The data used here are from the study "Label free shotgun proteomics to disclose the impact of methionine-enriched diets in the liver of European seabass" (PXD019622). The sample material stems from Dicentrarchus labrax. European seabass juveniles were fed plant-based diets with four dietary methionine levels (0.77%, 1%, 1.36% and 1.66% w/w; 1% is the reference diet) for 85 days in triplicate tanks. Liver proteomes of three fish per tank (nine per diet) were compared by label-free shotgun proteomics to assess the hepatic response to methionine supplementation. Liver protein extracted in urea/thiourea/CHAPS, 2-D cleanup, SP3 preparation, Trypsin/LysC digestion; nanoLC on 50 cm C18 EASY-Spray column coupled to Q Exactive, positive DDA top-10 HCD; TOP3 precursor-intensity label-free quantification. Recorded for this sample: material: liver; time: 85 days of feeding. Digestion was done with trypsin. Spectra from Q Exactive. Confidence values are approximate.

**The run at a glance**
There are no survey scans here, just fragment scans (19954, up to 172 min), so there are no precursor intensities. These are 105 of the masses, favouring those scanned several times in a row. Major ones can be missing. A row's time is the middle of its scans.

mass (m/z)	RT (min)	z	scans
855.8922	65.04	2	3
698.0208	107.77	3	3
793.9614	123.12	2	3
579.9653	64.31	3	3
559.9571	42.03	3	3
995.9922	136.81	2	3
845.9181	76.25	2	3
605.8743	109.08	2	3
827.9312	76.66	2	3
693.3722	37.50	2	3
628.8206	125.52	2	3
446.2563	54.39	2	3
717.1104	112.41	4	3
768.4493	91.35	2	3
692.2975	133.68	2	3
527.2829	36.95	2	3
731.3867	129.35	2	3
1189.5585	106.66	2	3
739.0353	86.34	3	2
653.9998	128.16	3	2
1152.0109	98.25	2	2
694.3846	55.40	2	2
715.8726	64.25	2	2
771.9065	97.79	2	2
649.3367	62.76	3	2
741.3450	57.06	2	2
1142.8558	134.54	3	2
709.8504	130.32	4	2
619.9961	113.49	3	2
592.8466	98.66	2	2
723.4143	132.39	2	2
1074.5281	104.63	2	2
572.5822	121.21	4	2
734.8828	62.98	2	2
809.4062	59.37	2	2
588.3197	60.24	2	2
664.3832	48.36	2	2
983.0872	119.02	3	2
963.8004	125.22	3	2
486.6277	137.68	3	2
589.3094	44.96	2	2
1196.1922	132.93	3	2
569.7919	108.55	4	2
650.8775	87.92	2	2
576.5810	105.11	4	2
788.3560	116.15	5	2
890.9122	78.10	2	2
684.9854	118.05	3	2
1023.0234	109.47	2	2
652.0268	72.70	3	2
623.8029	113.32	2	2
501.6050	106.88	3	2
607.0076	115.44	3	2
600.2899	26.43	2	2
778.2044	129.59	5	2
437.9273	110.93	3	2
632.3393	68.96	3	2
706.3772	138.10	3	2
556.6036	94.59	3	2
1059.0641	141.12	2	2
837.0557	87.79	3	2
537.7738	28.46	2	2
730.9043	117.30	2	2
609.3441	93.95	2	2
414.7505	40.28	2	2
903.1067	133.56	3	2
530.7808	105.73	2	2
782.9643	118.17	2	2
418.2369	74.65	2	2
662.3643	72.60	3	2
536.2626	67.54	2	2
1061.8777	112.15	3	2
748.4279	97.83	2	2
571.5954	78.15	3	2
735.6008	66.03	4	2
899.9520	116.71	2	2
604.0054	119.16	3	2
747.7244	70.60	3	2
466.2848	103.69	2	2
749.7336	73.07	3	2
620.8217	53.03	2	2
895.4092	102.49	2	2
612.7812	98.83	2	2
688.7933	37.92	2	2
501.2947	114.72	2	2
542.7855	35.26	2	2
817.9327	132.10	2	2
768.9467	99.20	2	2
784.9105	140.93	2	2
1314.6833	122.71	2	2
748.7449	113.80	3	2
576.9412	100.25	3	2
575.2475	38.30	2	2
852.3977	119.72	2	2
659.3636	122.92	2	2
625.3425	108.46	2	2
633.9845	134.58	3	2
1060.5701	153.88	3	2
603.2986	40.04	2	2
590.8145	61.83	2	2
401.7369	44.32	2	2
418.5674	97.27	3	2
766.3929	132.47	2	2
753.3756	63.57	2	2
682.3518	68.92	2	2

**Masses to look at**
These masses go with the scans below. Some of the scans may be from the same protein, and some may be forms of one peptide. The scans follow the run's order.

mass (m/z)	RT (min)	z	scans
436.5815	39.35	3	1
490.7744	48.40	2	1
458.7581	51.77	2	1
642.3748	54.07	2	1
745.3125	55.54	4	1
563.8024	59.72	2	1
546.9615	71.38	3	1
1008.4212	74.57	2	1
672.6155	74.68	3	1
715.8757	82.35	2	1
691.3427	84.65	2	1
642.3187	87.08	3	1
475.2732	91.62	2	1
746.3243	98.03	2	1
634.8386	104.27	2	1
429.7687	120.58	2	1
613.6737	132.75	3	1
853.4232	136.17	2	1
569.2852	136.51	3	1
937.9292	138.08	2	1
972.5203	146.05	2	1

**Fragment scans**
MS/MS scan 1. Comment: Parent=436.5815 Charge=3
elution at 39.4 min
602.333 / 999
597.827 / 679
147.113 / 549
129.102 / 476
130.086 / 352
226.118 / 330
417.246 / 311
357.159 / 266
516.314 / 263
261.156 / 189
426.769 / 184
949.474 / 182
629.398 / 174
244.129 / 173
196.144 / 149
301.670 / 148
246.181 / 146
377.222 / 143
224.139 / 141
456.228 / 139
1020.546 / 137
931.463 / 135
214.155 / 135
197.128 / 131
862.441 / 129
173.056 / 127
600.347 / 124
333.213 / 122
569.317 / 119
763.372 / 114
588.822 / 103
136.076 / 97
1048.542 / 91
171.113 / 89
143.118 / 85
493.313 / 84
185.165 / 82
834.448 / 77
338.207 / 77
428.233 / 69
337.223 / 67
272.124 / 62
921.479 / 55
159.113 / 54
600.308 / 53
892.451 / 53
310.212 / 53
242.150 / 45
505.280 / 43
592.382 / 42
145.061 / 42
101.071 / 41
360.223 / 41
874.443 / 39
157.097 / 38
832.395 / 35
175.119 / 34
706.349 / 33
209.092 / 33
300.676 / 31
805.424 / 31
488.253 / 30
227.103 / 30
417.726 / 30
Match: LGSLRGEYVSVK
Confidence: probable, 90%
Close rivals: -
Assigned peaks:
- y1, 147.113
- y2, 246.181
- y3, 333.213
- y10^2, 569.317
- y11^2, 597.827
- b2, 171.113
- y1-H2O, 129.102
- y1-NH3, 130.086
- y11-H2O^2, 588.822
- a2, 143.118
- Y immonium, 136.076
Further peaks fit a co-eluting peptide: QLIVGVNK, 2+, precursor 435.77. Ions: b2 242.150, y2 261.156, y3 360.223, y4 417.246, y5 516.314, y6 629.398

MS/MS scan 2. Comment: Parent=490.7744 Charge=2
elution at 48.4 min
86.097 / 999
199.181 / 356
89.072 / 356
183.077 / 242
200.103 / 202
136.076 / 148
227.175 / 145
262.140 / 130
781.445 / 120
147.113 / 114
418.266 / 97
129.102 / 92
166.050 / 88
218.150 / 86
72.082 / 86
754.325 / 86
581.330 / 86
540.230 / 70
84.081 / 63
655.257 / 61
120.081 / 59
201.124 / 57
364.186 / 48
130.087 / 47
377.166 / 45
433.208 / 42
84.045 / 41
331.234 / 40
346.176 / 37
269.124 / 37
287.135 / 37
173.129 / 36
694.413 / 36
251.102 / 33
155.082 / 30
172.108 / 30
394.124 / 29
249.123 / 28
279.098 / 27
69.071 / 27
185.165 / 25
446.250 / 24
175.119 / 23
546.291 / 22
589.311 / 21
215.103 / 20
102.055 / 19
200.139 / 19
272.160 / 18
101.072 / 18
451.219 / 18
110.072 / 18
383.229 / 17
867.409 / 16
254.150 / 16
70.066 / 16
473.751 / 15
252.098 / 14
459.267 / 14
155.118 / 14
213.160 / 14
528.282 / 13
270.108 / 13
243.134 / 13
Match: AQSLYSLAK
Confidence: confident, 99%
Close rivals: -
Assigned peaks:
- y1, 147.113
- y2, 218.150
- y3, 331.234
- y4, 418.266
- y5, 581.330
- y6, 694.413
- y7, 781.445
- b2, 200.103
- b3, 287.135
- y1-H2O, 129.102
- y1-NH3, 130.087
- y2-H2O, 200.139
- y2-NH3, 201.124
- y8-H2O^2, 446.250
- b2-NH3, 183.077
- b3-H2O, 269.124
- b3-NH3, 270.108
- a2, 172.108
- internal YS, 251.102
- internal SLA-H2O, 254.150
- internal SLA, 272.160
- internal SLY-H2O, 346.176
- internal SLY, 364.186
- internal SLYS, 451.219
- Q-NH3 immonium, 84.045
- K-NH3 immonium, 84.081
- L/I immonium, 86.097
- Q immonium, 101.072
- Y immonium, 136.076

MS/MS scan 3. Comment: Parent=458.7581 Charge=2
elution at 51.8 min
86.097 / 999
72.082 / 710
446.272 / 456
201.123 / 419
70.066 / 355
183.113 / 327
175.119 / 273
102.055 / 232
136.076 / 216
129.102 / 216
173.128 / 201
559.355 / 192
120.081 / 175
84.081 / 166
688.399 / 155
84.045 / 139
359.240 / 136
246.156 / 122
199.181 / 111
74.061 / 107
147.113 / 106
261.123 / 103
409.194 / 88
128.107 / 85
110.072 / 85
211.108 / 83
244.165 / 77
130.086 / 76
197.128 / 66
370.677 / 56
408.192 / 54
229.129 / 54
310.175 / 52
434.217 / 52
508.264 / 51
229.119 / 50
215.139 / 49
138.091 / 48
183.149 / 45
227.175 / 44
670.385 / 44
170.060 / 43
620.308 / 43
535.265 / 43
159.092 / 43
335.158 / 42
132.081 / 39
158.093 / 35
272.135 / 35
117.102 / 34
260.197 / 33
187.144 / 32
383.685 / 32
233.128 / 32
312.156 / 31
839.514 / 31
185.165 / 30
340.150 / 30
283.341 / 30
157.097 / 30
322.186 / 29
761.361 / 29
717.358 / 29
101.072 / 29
Match: EVELSIAR
Confidence: confident, 99%
Close rivals: -
Assigned peaks:
- y1, 175.119
- y2, 246.156
- y3, 359.240
- y4, 446.272
- y5, 559.355
- y6, 688.399
- b2, 229.119
- y1-NH3, 158.093
- y2-NH3, 229.129
- y6-H2O, 670.385
- b2-H2O, 211.108
- b3-H2O, 340.150
- a1, 102.055
- a2, 201.123
- V immonium, 72.082
- E-H2O immonium, 84.045
- L/I immonium, 86.097

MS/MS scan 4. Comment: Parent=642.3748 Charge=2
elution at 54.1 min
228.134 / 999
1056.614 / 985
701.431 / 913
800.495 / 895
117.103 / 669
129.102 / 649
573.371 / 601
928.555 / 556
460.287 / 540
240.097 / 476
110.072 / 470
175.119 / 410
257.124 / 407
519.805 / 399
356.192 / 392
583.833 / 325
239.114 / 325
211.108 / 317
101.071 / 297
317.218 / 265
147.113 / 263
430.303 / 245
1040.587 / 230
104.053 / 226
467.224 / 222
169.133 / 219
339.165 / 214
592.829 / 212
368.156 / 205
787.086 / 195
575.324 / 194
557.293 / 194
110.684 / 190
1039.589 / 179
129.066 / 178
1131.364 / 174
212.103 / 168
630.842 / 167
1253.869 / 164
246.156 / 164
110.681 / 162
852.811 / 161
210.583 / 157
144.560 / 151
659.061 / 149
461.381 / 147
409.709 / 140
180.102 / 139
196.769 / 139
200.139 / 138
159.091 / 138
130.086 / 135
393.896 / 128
Match: VQQQVQLTLAR
Confidence: confident, 99%
Close rivals: -
Assigned peaks:
- y1, 175.119
- y2, 246.156
- y4, 460.287
- y5, 573.371
- y6, 701.431
- y7, 800.495
- y8, 928.555
- y9, 1056.614
- b2, 228.134
- b3, 356.192
- y9-NH3, 1039.589
- y9-H2O^2, 519.805
- y10-H2O^2, 583.833
- b2-NH3, 211.108
- b3-NH3, 339.165
- b4-NH3, 467.224
- a2, 200.139
- internal QQ, 257.124
- Q immonium, 101.071
- y9-NH3+i, 1040.587

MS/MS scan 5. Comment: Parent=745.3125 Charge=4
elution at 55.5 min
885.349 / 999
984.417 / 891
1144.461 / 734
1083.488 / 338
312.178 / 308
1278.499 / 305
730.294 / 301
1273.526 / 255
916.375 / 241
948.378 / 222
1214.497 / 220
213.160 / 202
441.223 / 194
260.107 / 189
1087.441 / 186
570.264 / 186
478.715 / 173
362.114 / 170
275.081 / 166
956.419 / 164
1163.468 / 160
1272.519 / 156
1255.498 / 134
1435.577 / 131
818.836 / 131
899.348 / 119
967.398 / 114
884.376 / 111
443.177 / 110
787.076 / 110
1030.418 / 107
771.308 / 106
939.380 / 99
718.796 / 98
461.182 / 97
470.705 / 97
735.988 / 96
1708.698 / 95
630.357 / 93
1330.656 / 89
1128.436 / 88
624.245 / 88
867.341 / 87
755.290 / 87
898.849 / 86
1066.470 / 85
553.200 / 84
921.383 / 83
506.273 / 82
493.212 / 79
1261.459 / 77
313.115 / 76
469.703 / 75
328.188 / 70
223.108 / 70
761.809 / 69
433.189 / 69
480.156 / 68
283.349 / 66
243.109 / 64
Match: FNAHGDENVVVC(cam)NSYQGGNWC(cam)EEHR
Confidence: confident, 99%
Close rivals: -
Assigned peaks:
- y2, 312.178
- y3, 441.223
- y4, 570.264
- y5, 730.294
- y6, 916.375
- y7, 1030.418
- y8, 1087.441
- y9, 1144.461
- y10, 1272.519
- y11, 1435.577
- y12^2, 761.809
- y13^2, 818.836
- y14^2, 898.849
- y15^2, 948.378
- b7, 771.308
- b8, 885.349
- b8^2, 443.177
- b9, 984.417
- b10, 1083.488
- y6-NH3, 899.348
- y10-NH3, 1255.498
- y15-H2O^2, 939.380
- b8-H2O, 867.341
- b9-NH3, 967.398
- b10-NH3, 1066.470
- a9, 956.419
- internal QGG, 243.109
- internal VC(cam), 260.107
- internal C(cam)N, 275.081
- internal C(cam)NS, 362.114
- internal VC(cam)NS, 461.182

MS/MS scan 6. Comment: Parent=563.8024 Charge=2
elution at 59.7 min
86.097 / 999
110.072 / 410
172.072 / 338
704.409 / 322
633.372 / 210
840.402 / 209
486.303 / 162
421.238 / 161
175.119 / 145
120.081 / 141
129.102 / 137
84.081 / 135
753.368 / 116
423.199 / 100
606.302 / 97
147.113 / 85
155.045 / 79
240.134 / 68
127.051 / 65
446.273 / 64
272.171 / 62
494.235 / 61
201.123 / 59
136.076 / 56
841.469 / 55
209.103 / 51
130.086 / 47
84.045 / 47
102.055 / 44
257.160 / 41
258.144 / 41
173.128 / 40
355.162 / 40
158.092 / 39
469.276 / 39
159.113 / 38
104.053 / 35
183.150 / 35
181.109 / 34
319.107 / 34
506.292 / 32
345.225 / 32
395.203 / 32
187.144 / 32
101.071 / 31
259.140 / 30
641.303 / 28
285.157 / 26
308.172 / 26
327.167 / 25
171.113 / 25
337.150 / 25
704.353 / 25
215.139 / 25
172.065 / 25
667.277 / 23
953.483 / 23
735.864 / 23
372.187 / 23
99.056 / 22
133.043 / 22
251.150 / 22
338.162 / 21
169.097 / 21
Match: DGLHAFPITR
Confidence: confident, 99%
Close rivals: -
Assigned peaks:
- y1, 175.119
- y4, 486.303
- y5, 633.372
- y6, 704.409
- y7, 841.469
- y7^2, 421.238
- y9^2, 506.292
- b4, 423.199
- b5, 494.235
- b6, 641.303
- y1-NH3, 158.092
- y2-NH3, 259.140
- y4-NH3, 469.276
- b2-H2O, 155.045
- a3, 258.144
- a4, 395.203
- internal GL, 171.113
- internal HA-CO, 181.109
- internal IT-CO, 187.144
- internal HA, 209.103
- internal IT, 215.139
- internal LH, 251.150
- internal GLH, 308.172
- L/I immonium, 86.097
- H immonium, 110.072
- F immonium, 120.081

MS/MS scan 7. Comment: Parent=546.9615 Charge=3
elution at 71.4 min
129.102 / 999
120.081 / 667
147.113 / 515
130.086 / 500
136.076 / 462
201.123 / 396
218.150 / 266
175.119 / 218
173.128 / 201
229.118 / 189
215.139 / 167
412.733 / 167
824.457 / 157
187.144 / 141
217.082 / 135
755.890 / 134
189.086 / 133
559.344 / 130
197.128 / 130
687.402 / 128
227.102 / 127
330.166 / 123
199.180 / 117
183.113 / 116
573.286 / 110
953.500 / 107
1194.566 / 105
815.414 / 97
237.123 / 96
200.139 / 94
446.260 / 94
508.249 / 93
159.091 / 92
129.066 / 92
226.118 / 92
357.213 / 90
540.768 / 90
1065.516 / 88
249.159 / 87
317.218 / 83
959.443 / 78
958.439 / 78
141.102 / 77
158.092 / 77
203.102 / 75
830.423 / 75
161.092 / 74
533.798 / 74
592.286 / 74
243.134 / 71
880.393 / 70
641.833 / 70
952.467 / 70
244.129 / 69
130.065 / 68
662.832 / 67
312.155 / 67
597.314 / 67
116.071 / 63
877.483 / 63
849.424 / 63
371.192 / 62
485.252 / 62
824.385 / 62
Match: KDLTDLEHQLEVAK
Confidence: confident, 99%
Close rivals: -
Assigned peaks:
- y1, 147.113
- y2, 218.150
- y3, 317.218
- y4, 446.260
- y5, 559.344
- y6, 687.402
- y7, 824.457
- y7^2, 412.733
- y8, 953.500
- y9^2, 533.798
- y11^2, 641.833
- y13^2, 755.890
- b2, 244.129
- b3, 357.213
- b5, 573.286
- b7, 815.414
- b8, 952.467
- b9^2, 540.768
- b10^2, 597.314
- y1-H2O, 129.102
- y1-NH3, 130.086
- y2-H2O, 200.139
- y2-NH3, 201.123
- b2-H2O, 226.118
- b2-NH3, 227.102
- internal DLT-H2O, 312.155
- internal DLT, 330.166
- internal QLE, 371.192
- internal LEHQ, 508.249

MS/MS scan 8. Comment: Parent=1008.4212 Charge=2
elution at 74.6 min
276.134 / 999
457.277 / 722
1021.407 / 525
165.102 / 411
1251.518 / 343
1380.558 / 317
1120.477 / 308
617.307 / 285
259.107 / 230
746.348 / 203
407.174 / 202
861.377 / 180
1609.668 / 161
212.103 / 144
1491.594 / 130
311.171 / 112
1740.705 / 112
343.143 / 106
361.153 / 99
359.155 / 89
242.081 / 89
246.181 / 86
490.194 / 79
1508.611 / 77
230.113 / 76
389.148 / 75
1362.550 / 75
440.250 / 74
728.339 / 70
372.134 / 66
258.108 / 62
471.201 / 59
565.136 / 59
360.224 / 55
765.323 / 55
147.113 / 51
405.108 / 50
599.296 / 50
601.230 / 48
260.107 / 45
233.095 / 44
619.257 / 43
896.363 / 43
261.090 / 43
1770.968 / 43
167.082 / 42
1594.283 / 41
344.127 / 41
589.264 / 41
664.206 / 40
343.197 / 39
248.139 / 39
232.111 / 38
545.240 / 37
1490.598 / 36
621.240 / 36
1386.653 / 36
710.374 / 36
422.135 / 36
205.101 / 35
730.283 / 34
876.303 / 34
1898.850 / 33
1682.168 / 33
Match: FQMTQEMVC(cam)DEC(cam)PNVK
Confidence: confident, 99%
Close rivals: -
Assigned peaks:
- y1, 147.113
- y2, 246.181
- y3, 360.224
- y4, 457.277
- y5, 617.307
- y6, 746.348
- y7, 861.377
- y8, 1021.407
- y9, 1120.477
- y10, 1251.518
- y11, 1380.558
- y12, 1508.611
- y13, 1609.668
- y14, 1740.705
- b2, 276.134
- b3, 407.174
- b6, 765.323
- b7, 896.363
- y3-NH3, 343.197
- y4-NH3, 440.250
- y6-H2O, 728.339
- y11-H2O, 1362.550
- y12-H2O, 1490.598
- y12-NH3, 1491.594
- b2-NH3, 259.107
- b5-NH3, 619.257
- a2, 248.139
- internal MT-CO, 205.101
- internal PN, 212.103
- internal TQ, 230.113
- internal QM-CO, 232.111
- internal MT, 233.095
- internal QE, 258.108
- internal QM, 260.107
- internal EM, 261.090
- internal PNV, 311.171
- internal QMT-H2O, 343.143
- internal TQE, 359.155
- internal QMT, 361.153
- internal C(cam)PN, 372.134
- internal QEM, 389.148
- internal C(cam)DE, 405.108
- internal C(cam)PNV, 471.201
- internal MTQE, 490.194
- internal C(cam)DEC(cam), 565.136

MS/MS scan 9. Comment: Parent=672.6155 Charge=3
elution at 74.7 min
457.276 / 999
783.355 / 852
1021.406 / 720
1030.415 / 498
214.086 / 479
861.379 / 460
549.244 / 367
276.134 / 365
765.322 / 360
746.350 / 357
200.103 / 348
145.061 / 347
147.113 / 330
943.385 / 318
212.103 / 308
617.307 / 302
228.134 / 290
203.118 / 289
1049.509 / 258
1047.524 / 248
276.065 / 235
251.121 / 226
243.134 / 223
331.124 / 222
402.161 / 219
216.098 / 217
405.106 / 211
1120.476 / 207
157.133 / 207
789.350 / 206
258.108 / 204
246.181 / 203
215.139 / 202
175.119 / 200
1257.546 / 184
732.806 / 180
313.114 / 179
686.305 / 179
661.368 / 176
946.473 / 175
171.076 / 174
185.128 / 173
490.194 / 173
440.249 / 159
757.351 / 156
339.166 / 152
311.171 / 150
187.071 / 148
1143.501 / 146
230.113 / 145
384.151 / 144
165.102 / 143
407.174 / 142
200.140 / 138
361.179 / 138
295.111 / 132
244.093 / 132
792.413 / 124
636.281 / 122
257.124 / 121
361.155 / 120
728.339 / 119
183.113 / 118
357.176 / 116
The same neutral mass as scan 8, in a different charge state and at about the same time. Shared peaks include scan 8's y1, y2, y4, y5, y6, y7, y8 and y9.
Match: FQMTQEMVC(cam)DEC(cam)PNVK
Confidence: confident, 99%
Close rivals: -
Assigned peaks:
- y1, 147.113
- y2, 246.181
- y4, 457.276
- y5, 617.307
- y6, 746.350
- y7, 861.379
- y8, 1021.406
- y9, 1120.476
- b2, 276.134
- b3, 407.174
- b5, 636.281
- b6, 765.322
- y4-NH3, 440.249
- y6-H2O, 728.339
- internal PNV, 311.171
- internal QMT, 361.155
- internal C(cam)DE, 405.106
- internal MTQE, 490.194

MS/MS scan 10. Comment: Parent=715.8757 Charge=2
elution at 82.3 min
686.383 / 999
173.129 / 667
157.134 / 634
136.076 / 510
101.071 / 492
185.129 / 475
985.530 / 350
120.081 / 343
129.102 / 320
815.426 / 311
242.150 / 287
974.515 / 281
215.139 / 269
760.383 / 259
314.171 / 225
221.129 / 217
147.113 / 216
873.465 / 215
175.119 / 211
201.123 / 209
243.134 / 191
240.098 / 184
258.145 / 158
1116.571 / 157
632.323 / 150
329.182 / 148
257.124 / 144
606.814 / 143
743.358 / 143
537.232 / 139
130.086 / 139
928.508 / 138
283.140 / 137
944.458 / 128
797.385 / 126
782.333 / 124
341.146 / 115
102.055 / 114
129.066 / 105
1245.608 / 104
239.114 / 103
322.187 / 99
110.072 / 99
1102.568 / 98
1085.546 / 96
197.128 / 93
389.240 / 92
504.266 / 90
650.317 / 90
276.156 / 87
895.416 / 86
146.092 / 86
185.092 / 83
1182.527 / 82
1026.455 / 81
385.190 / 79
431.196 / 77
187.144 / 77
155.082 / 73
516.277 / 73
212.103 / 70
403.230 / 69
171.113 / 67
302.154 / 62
Match: SLQQTLQQDLEK
Confidence: confident, 99%
Close rivals: -
Assigned peaks:
- y1, 147.113
- y2, 276.156
- y3, 389.240
- y4, 504.266
- y5, 632.323
- y6, 760.383
- y7, 873.465
- y8, 974.515
- y9, 1102.568
- b2, 201.123
- b3, 329.182
- y1-H2O, 129.102
- y1-NH3, 130.086
- y2-H2O, 258.145
- y6-NH3, 743.358
- y9-NH3, 1085.546
- y10-H2O^2, 606.814
- a2, 173.129
- Q immonium, 101.071
- E immonium, 102.055

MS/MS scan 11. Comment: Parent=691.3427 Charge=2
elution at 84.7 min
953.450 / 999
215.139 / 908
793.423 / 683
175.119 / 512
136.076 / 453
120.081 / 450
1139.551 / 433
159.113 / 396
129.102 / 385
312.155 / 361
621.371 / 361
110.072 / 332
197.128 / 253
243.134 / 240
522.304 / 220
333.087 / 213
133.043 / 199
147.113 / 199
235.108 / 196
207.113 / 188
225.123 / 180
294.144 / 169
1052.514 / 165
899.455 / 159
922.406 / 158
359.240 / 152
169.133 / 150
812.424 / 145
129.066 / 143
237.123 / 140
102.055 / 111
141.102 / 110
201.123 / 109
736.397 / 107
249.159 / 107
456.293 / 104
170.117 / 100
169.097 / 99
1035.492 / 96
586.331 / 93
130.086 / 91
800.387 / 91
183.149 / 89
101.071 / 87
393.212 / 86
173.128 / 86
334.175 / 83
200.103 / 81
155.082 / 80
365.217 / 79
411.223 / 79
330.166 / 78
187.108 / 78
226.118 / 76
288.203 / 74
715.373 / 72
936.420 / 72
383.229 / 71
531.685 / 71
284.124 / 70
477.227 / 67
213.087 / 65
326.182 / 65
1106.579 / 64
Match: EISVC(cam)GDVYALR
Confidence: confident, 99%
Close rivals: -
Assigned peaks:
- y1, 175.119
- y2, 288.203
- y3, 359.240
- y4, 522.304
- y5, 621.371
- y6, 736.397
- y7, 793.423
- y8, 953.450
- y8^2, 477.227
- y9, 1052.514
- y10, 1139.551
- b2, 243.134
- b3, 330.166
- y8-NH3, 936.420
- y9-NH3, 1035.492
- b2-H2O, 225.123
- b3-H2O, 312.155
- b4-H2O, 411.223
- a1, 102.055
- a2, 215.139
- internal SV-CO, 159.113
- internal SV-H2O, 169.097
- internal IS-CO, 173.128
- internal SV, 187.108
- internal IS, 201.123
- internal YA-CO, 207.113
- internal YA, 235.108
- internal C(cam)GD, 333.087
- internal VYA, 334.175
- C(cam) immonium, 133.043
- Y immonium, 136.076

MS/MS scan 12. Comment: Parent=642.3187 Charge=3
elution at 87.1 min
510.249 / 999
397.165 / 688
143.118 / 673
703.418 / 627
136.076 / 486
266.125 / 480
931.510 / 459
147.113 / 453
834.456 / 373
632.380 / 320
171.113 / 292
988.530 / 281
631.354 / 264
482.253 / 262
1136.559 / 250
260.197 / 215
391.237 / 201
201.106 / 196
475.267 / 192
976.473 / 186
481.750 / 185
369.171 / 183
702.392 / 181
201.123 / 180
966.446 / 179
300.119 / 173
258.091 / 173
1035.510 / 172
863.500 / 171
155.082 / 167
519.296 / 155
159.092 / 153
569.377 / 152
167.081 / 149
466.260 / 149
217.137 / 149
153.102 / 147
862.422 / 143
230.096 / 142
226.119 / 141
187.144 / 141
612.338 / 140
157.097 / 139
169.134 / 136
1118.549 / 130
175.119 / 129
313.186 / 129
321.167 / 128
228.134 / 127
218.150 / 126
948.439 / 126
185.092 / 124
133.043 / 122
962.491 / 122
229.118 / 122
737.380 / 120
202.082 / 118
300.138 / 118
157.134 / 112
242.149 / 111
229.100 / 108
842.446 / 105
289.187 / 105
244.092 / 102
Match: AGHMIPSDQGPMALQMLK
Confidence: confident, 99%
Close rivals: -
Assigned peaks:
- y1, 147.113
- y2, 260.197
- y3, 391.237
- y4, 519.296
- y5, 632.380
- y6, 703.418
- y7, 834.456
- y8, 931.510
- y8^2, 466.260
- y9, 988.530
- b3, 266.125
- b4, 397.165
- b5, 510.249
- a4, 369.171
- a5, 482.253
- internal PSD, 300.119
- internal PMA, 300.138
- internal ALQ, 313.186

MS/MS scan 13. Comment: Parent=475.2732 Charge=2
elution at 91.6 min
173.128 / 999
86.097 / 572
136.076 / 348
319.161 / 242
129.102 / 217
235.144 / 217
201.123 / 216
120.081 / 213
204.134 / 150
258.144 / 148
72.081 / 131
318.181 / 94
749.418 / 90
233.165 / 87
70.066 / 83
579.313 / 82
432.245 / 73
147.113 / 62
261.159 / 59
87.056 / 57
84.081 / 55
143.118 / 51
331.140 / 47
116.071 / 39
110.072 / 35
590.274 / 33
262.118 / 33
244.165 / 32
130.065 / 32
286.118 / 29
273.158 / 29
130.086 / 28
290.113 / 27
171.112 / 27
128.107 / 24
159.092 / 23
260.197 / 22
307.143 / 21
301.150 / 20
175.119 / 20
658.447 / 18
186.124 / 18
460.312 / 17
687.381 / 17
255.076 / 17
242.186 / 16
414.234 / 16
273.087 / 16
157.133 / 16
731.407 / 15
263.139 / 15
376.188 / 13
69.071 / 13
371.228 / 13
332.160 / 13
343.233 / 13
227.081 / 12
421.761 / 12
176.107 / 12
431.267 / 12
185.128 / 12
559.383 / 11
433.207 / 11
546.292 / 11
Match: SLGLFIDGK
Confidence: confident, 99%
Close rivals: -
Assigned peaks:
- y1, 147.113
- y2, 204.134
- y3, 319.161
- y4, 432.245
- y5, 579.313
- y7, 749.418
- b2, 201.123
- b3, 258.144
- b4, 371.228
- y1-H2O, 129.102
- y1-NH3, 130.086
- y2-H2O, 186.124
- y3-H2O, 301.150
- y4-H2O, 414.234
- y7-H2O, 731.407
- a2, 173.128
- a4, 343.233
- internal LG-CO, 143.118
- internal LG, 171.112
- internal LF-CO, 233.165
- internal LF, 261.159
- internal GLF, 318.181
- internal FID, 376.188
- internal LGLF, 431.267
- internal FIDG, 433.207
- K-NH3 immonium, 84.081
- L/I immonium, 86.097
- F immonium, 120.081

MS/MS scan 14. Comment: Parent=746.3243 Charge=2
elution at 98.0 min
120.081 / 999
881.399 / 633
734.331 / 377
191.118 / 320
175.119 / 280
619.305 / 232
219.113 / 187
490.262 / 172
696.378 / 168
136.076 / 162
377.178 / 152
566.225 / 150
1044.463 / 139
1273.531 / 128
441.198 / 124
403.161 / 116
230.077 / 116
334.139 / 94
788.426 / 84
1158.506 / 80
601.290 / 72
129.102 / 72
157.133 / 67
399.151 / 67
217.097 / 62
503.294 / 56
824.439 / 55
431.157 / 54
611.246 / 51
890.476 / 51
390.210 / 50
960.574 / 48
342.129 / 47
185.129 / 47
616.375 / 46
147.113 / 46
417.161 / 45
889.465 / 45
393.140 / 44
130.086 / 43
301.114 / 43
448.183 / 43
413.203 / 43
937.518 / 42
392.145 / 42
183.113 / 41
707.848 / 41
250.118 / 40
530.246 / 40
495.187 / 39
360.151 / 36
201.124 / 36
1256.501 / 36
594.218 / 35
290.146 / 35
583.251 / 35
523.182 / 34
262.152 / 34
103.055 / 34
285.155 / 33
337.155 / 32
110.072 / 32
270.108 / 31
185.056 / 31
Match: FADNYFDEISDR
Confidence: confident, 99%
Close rivals: -
Assigned peaks:
- y1, 175.119
- y2, 290.146
- y3, 377.178
- y4, 490.262
- y5, 619.305
- y6, 734.331
- y7, 881.399
- y8, 1044.463
- y9, 1158.506
- y10, 1273.531
- b2, 219.113
- b3, 334.139
- b4, 448.183
- b5, 611.246
- y3-NH3, 360.151
- y5-H2O, 601.290
- y10-NH3, 1256.501
- b4-NH3, 431.157
- b5-NH3, 594.218
- a2, 191.118
- a5, 583.251
- internal IS-H2O, 183.113
- internal IS, 201.124
- internal DN, 230.077
- internal ADN, 301.114
- internal FDE, 392.145
- internal DNY, 393.140
- F immonium, 120.081
- Y immonium, 136.076

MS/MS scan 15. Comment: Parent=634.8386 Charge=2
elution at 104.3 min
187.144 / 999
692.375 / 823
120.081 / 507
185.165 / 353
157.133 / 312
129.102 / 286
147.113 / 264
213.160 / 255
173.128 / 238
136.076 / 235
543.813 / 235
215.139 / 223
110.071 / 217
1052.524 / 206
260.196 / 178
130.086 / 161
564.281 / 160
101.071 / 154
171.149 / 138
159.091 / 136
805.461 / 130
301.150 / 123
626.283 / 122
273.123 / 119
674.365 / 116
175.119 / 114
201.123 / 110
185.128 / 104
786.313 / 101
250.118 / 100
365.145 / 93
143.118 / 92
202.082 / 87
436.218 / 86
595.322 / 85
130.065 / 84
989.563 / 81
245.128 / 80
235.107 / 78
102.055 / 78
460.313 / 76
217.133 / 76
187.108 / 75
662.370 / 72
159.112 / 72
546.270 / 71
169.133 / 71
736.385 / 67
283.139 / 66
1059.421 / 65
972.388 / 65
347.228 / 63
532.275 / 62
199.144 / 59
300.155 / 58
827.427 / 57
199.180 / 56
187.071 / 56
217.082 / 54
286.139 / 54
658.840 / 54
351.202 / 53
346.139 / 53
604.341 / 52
Match: VSNYLPPFGFK
Confidence: confident, 99%
Close rivals: -
Assigned peaks:
- y1, 147.113
- y3, 351.202
- y5, 595.322
- y6, 692.375
- y7, 805.461
- b2, 187.108
- b3, 301.150
- y1-H2O, 129.102
- y1-NH3, 130.086
- b3-H2O, 283.139
- a2, 159.112
- internal SNY, 365.145
- internal PPFGF, 546.270
- F immonium, 120.081
- Y immonium, 136.076

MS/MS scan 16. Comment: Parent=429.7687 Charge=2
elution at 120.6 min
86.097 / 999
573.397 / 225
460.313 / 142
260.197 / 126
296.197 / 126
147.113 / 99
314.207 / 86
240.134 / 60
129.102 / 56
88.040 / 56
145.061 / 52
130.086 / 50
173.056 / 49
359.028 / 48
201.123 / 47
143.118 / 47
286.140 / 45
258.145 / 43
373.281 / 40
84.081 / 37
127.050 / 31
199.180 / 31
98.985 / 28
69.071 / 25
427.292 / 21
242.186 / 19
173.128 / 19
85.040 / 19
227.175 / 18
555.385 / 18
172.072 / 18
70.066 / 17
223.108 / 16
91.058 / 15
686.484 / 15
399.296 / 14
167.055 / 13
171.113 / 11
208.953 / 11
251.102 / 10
Match: DGILSLLK
Confidence: confident, 99%
Close rivals: -
Assigned peaks:
- y1, 147.113
- y2, 260.197
- y3, 373.281
- y4, 460.313
- y5, 573.397
- y6, 686.484
- b2, 173.056
- b3, 286.140
- y1-H2O, 129.102
- y1-NH3, 130.086
- y2-H2O, 242.186
- y5-H2O, 555.385
- a1, 88.040
- a2, 145.061
- a3, 258.145
- internal GI-CO, 143.118
- internal GI, 171.113
- internal LS-CO, 173.128
- internal IL-CO, 199.180
- internal LS, 201.123
- internal IL, 227.175
- internal ILS-H2O, 296.197
- internal ILS, 314.207
- internal ILSL, 427.292
- K-NH3 immonium, 84.081
- L/I immonium, 86.097

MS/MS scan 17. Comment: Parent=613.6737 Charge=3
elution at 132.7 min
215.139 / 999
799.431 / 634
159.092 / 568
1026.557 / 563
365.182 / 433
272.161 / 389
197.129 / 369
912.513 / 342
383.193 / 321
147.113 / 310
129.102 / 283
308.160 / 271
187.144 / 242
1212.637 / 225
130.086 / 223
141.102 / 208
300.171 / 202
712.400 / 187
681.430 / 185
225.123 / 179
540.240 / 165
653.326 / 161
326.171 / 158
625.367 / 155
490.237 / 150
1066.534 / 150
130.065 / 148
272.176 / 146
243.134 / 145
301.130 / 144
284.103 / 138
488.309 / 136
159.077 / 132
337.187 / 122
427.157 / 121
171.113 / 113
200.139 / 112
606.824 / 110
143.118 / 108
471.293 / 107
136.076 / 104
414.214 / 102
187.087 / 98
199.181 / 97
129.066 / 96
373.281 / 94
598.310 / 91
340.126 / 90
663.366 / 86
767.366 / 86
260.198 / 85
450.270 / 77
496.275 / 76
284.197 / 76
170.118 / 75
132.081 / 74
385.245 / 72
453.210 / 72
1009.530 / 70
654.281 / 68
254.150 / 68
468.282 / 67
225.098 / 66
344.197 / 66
Match: ELTGLLWNLSSHDLLK
Confidence: confident, 99%
Close rivals: -
Assigned peaks:
- y1, 147.113
- y2, 260.198
- y3, 373.281
- y3^2, 187.144
- y4, 488.309
- y5, 625.367
- y6, 712.400
- y7, 799.431
- y8, 912.513
- y9, 1026.557
- y10, 1212.637
- y10^2, 606.824
- y11^2, 663.366
- b2, 243.134
- y1-H2O, 129.102
- y1-NH3, 130.086
- y9-NH3, 1009.530
- y10-NH3^2, 598.310
- b2-H2O, 225.123
- b3-H2O, 326.171
- b4-H2O, 383.193
- b5-H2O, 496.275
- a2, 215.139
- internal GL-CO, 143.118
- internal TG, 159.077
- internal GL, 171.113
- internal SH, 225.098
- internal LTG-H2O, 254.150
- internal LTG, 272.161
- internal LW-CO, 272.176
- internal GLL, 284.197
- internal LW, 300.171
- internal WN, 301.130
- internal SHD, 340.126
- internal LTGL, 385.245
- internal LWN, 414.214
- internal SSHD, 427.157
- internal SHDL, 453.210
- W immonium, 159.092

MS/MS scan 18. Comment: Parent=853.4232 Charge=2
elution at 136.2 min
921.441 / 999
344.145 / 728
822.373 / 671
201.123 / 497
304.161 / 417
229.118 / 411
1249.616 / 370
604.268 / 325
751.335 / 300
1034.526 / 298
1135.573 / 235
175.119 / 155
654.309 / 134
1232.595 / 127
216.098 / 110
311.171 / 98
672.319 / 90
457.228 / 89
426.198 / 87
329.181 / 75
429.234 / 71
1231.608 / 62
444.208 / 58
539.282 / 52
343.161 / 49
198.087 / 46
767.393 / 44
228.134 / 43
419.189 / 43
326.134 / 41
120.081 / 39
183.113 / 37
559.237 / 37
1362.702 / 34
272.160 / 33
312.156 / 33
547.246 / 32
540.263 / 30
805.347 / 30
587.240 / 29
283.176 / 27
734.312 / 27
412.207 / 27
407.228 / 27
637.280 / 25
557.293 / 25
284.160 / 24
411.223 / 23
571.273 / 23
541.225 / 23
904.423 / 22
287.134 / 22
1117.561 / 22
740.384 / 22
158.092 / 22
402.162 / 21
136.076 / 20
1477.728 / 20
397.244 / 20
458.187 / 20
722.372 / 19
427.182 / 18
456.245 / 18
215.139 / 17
Match: DLDINTIVAFGQDER
Confidence: confident, 99%
Close rivals: -
Assigned peaks:
- y1, 175.119
- y2, 304.161
- y3, 419.189
- y4, 547.246
- y5, 604.268
- y6, 751.335
- y7, 822.373
- y8, 921.441
- y9, 1034.526
- y10, 1135.573
- y11, 1249.616
- y12, 1362.702
- y13, 1477.728
- b2, 229.118
- b3, 344.145
- b4, 457.228
- b5, 571.273
- b6, 672.319
- y1-NH3, 158.092
- y2-NH3, 287.134
- y3-NH3, 402.162
- y5-NH3, 587.240
- y6-NH3, 734.312
- y7-NH3, 805.347
- y8-NH3, 904.423
- y10-H2O, 1117.561
- y11-H2O, 1231.608
- y11-NH3, 1232.595
- b3-H2O, 326.134
- b6-H2O, 654.309
- b7-H2O, 767.393
- a2, 201.123
- a4, 429.234
- internal NT-H2O, 198.087
- internal TI, 215.139
- internal NT, 216.098
- internal IN, 228.134
- internal INT-H2O, 311.171
- internal INT, 329.181
- internal DIN, 343.161
- internal DINT, 444.208
- internal LDIN, 456.245
- F immonium, 120.081

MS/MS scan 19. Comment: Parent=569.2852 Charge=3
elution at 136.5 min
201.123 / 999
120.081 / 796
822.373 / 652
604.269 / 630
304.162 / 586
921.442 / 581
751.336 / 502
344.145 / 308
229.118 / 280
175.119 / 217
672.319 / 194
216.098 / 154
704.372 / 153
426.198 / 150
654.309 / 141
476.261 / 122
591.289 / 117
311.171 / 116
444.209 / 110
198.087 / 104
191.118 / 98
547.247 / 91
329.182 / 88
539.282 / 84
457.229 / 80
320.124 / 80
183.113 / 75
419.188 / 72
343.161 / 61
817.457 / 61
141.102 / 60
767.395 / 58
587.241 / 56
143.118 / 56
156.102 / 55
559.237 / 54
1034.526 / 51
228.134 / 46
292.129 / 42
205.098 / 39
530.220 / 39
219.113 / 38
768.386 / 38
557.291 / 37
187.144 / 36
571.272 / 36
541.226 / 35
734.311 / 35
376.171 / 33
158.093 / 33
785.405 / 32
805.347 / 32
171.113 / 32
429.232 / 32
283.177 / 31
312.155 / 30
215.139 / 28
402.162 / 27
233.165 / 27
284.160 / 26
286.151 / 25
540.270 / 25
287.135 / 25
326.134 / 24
The same neutral mass as scan 18, at another charge and at about the same time. The peaks in common include scan 18's y2, y3, y4, y5, y6, y7, y8 and y9.
Match: DLDINTIVAFGQDER
Confidence: confident, 99%
Close rivals: -
Assigned peaks:
- y1, 175.119
- y2, 304.162
- y3, 419.188
- y4, 547.247
- y5, 604.269
- y6, 751.336
- y6^2, 376.171
- y7, 822.373
- y8, 921.442
- y9, 1034.526
- b2, 229.118
- b3, 344.145
- b4, 457.229
- b5, 571.272
- b6, 672.319
- b7, 785.405
- y1-NH3, 158.093
- y2-H2O, 286.151
- y2-NH3, 287.135
- y3-NH3, 402.162
- y4-NH3, 530.220
- y5-NH3, 587.241
- y6-NH3, 734.311
- y7-NH3, 805.347
- b3-H2O, 326.134
- b6-H2O, 654.309
- b7-H2O, 767.395
- a2, 201.123
- a4, 429.232
- internal VA-CO, 143.118
- internal VA, 171.113
- internal TI-CO, 187.144
- internal AF-CO, 191.118
- internal NT-H2O, 198.087
- internal FG, 205.098
- internal TI, 215.139
- internal NT, 216.098
- internal AF, 219.113
- internal IN, 228.134
- internal INT-H2O, 311.171
- internal INT, 329.182
- internal DIN, 343.161
- internal DINT, 444.209
- F immonium, 120.081

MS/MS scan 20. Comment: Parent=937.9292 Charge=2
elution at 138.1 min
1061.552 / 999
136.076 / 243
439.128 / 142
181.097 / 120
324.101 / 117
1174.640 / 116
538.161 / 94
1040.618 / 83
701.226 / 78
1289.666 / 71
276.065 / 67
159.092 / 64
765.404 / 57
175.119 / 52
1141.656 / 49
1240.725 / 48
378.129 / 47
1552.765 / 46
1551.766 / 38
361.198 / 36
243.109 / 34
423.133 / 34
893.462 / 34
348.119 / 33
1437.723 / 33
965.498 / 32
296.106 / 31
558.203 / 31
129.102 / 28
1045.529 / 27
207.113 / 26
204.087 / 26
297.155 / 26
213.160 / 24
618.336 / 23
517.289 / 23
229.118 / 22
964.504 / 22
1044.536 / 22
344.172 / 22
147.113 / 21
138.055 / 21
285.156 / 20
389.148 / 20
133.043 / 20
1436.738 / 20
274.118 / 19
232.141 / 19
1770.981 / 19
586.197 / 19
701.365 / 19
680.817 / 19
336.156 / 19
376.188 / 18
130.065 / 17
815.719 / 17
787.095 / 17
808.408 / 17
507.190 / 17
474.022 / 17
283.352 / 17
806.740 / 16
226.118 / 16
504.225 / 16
Match: YC(cam)DFDIPAQFTGVWR
Confidence: confident, 99%
Close rivals: -
Assigned peaks:
- y1, 175.119
- y2, 361.198
- y4, 517.289
- y5, 618.336
- y6, 765.404
- y7, 893.462
- y8, 964.504
- y9, 1061.552
- y10, 1174.640
- y11, 1289.666
- y12, 1436.738
- y13, 1551.766
- b2, 324.101
- b3, 439.128
- b4, 586.197
- b5, 701.226
- y2-NH3, 344.172
- y9-NH3, 1044.536
- a2, 296.106
- a4, 558.203
- internal DI, 229.118
- internal C(cam)D, 276.065
- internal PAQ, 297.155
- internal FDI, 376.188
- internal DFD, 378.129
- internal C(cam)DF, 423.133
- internal C(cam)DFD, 538.161
- C(cam) immonium, 133.043
- Y immonium, 136.076
- W immonium, 159.092
- y13+i, 1552.765

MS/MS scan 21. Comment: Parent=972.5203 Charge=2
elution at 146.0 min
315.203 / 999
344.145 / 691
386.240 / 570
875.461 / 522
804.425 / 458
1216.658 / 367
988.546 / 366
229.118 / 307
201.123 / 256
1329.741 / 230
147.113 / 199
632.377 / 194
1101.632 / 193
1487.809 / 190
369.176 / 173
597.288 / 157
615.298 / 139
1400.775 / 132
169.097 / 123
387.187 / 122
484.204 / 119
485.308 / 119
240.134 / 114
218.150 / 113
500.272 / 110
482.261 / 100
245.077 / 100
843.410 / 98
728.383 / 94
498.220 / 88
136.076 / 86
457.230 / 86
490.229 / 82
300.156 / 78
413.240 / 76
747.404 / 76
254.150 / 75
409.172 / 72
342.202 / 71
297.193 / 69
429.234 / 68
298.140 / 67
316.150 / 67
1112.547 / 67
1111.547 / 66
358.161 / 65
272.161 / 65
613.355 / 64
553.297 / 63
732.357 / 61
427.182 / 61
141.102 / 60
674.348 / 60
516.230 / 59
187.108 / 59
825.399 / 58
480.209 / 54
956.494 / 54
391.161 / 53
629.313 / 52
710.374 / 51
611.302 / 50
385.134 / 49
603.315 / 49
Match: VEDLSALDLLAGDFVAPAK
Confidence: confident, 99%
Close rivals: -
Assigned peaks:
- y1, 147.113
- y2, 218.150
- y3, 315.203
- y4, 386.240
- y5, 485.308
- y6, 632.377
- y7, 747.404
- y8, 804.425
- y9, 875.461
- y10, 988.546
- y11, 1101.632
- y12, 1216.658
- y13, 1329.741
- y14, 1400.775
- y15, 1487.809
- b2, 229.118
- b3, 344.145
- b4, 457.230
- b6, 615.298
- b7, 728.383
- b8, 843.410
- b9, 956.494
- y3-H2O, 297.193
- y9-H2O^2, 429.234
- b6-H2O, 597.288
- b7-H2O, 710.374
- b8-H2O, 825.399
- a2, 201.123
- a3, 316.150
- internal AP-CO, 141.102
- internal AP, 169.097
- internal APA, 240.134
- internal ED, 245.077
- internal LSA-H2O, 254.150
- internal LSA, 272.161
- internal ALD, 300.156
- internal LDL, 342.202
- internal EDL, 358.161
- internal DLSA, 387.187
- internal AGDF, 391.161
- internal ALDL, 413.240

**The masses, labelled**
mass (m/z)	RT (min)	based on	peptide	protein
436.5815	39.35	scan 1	LGSLRGEYVSVK	ces2b
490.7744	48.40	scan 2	AQSLYSLAK	aldh16a1
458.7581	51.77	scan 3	EVELSIAR	aldh16a1
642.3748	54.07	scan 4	VQQQVQLTLAR	pkp2
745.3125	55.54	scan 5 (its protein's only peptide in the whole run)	FNAHGDENVVVC(cam)NSYQGGNWC(cam)EEHR	lgals2a (rests on one peptide)
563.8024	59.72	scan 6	DGLHAFPITR	hpxb
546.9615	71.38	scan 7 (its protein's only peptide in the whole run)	KDLTDLEHQLEVAK	golga4 (rests on one peptide)
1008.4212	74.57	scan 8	FQMTQEMVC(cam)DEC(cam)PNVK	dnajb11
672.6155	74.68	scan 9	FQMTQEMVC(cam)DEC(cam)PNVK	dnajb11
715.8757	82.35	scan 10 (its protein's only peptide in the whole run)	SLQQTLQQDLEK	bltp3b (rests on one peptide)
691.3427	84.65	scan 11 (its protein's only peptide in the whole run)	EISVC(cam)GDVYALR	Uncharacterized protein (A0A8P4GGX0) (rests on one peptide)
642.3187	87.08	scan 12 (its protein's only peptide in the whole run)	AGHMIPSDQGPMALQMLK	scpep1 (rests on one peptide)
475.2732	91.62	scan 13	SLGLFIDGK	aldh16a1
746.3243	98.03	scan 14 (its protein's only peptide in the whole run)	FADNYFDEISDR	si:ch211-197g15.9 (rests on one peptide)
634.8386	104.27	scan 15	VSNYLPPFGFK	st3gal3b
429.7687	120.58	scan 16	DGILSLLK	dnajb11
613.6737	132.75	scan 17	ELTGLLWNLSSHDLLK	pkp2
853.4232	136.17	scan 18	DLDINTIVAFGQDER	ces2b
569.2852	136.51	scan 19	DLDINTIVAFGQDER	ces2b
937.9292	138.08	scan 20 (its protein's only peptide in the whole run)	YC(cam)DFDIPAQFTGVWR	clic2 (rests on one peptide)
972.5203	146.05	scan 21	VEDLSALDLLAGDFVAPAK	ICAL

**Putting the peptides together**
- Scans 1, 18 and 19: 2 peptides of Carboxylesterase 2b (ces2b, A0A8P4GEB0). These scans cover residues 33-44 and 290-304 of its 1088 residues.
- Scans 2, 3 and 13: 3 peptides of Aldehyde dehydrogenase 16 family, member A1 (aldh16a1, A0A8C4HNL2). These scans cover residues 39-47, 579-587 and 614-621 of its 794 residues.
- Scans 4 and 17: 2 peptides of Plakophilin-2 (pkp2, A0A8P4K0W7). These scans cover residues 47-57 and 411-426 of its 787 residues.
- Scans 8, 9 and 16: 2 peptides of DnaJ homolog subfamily B member 11 (dnajb11, A0A8C4P1G2). These scans cover residues 187-202 and 339-346 of its 360 residues.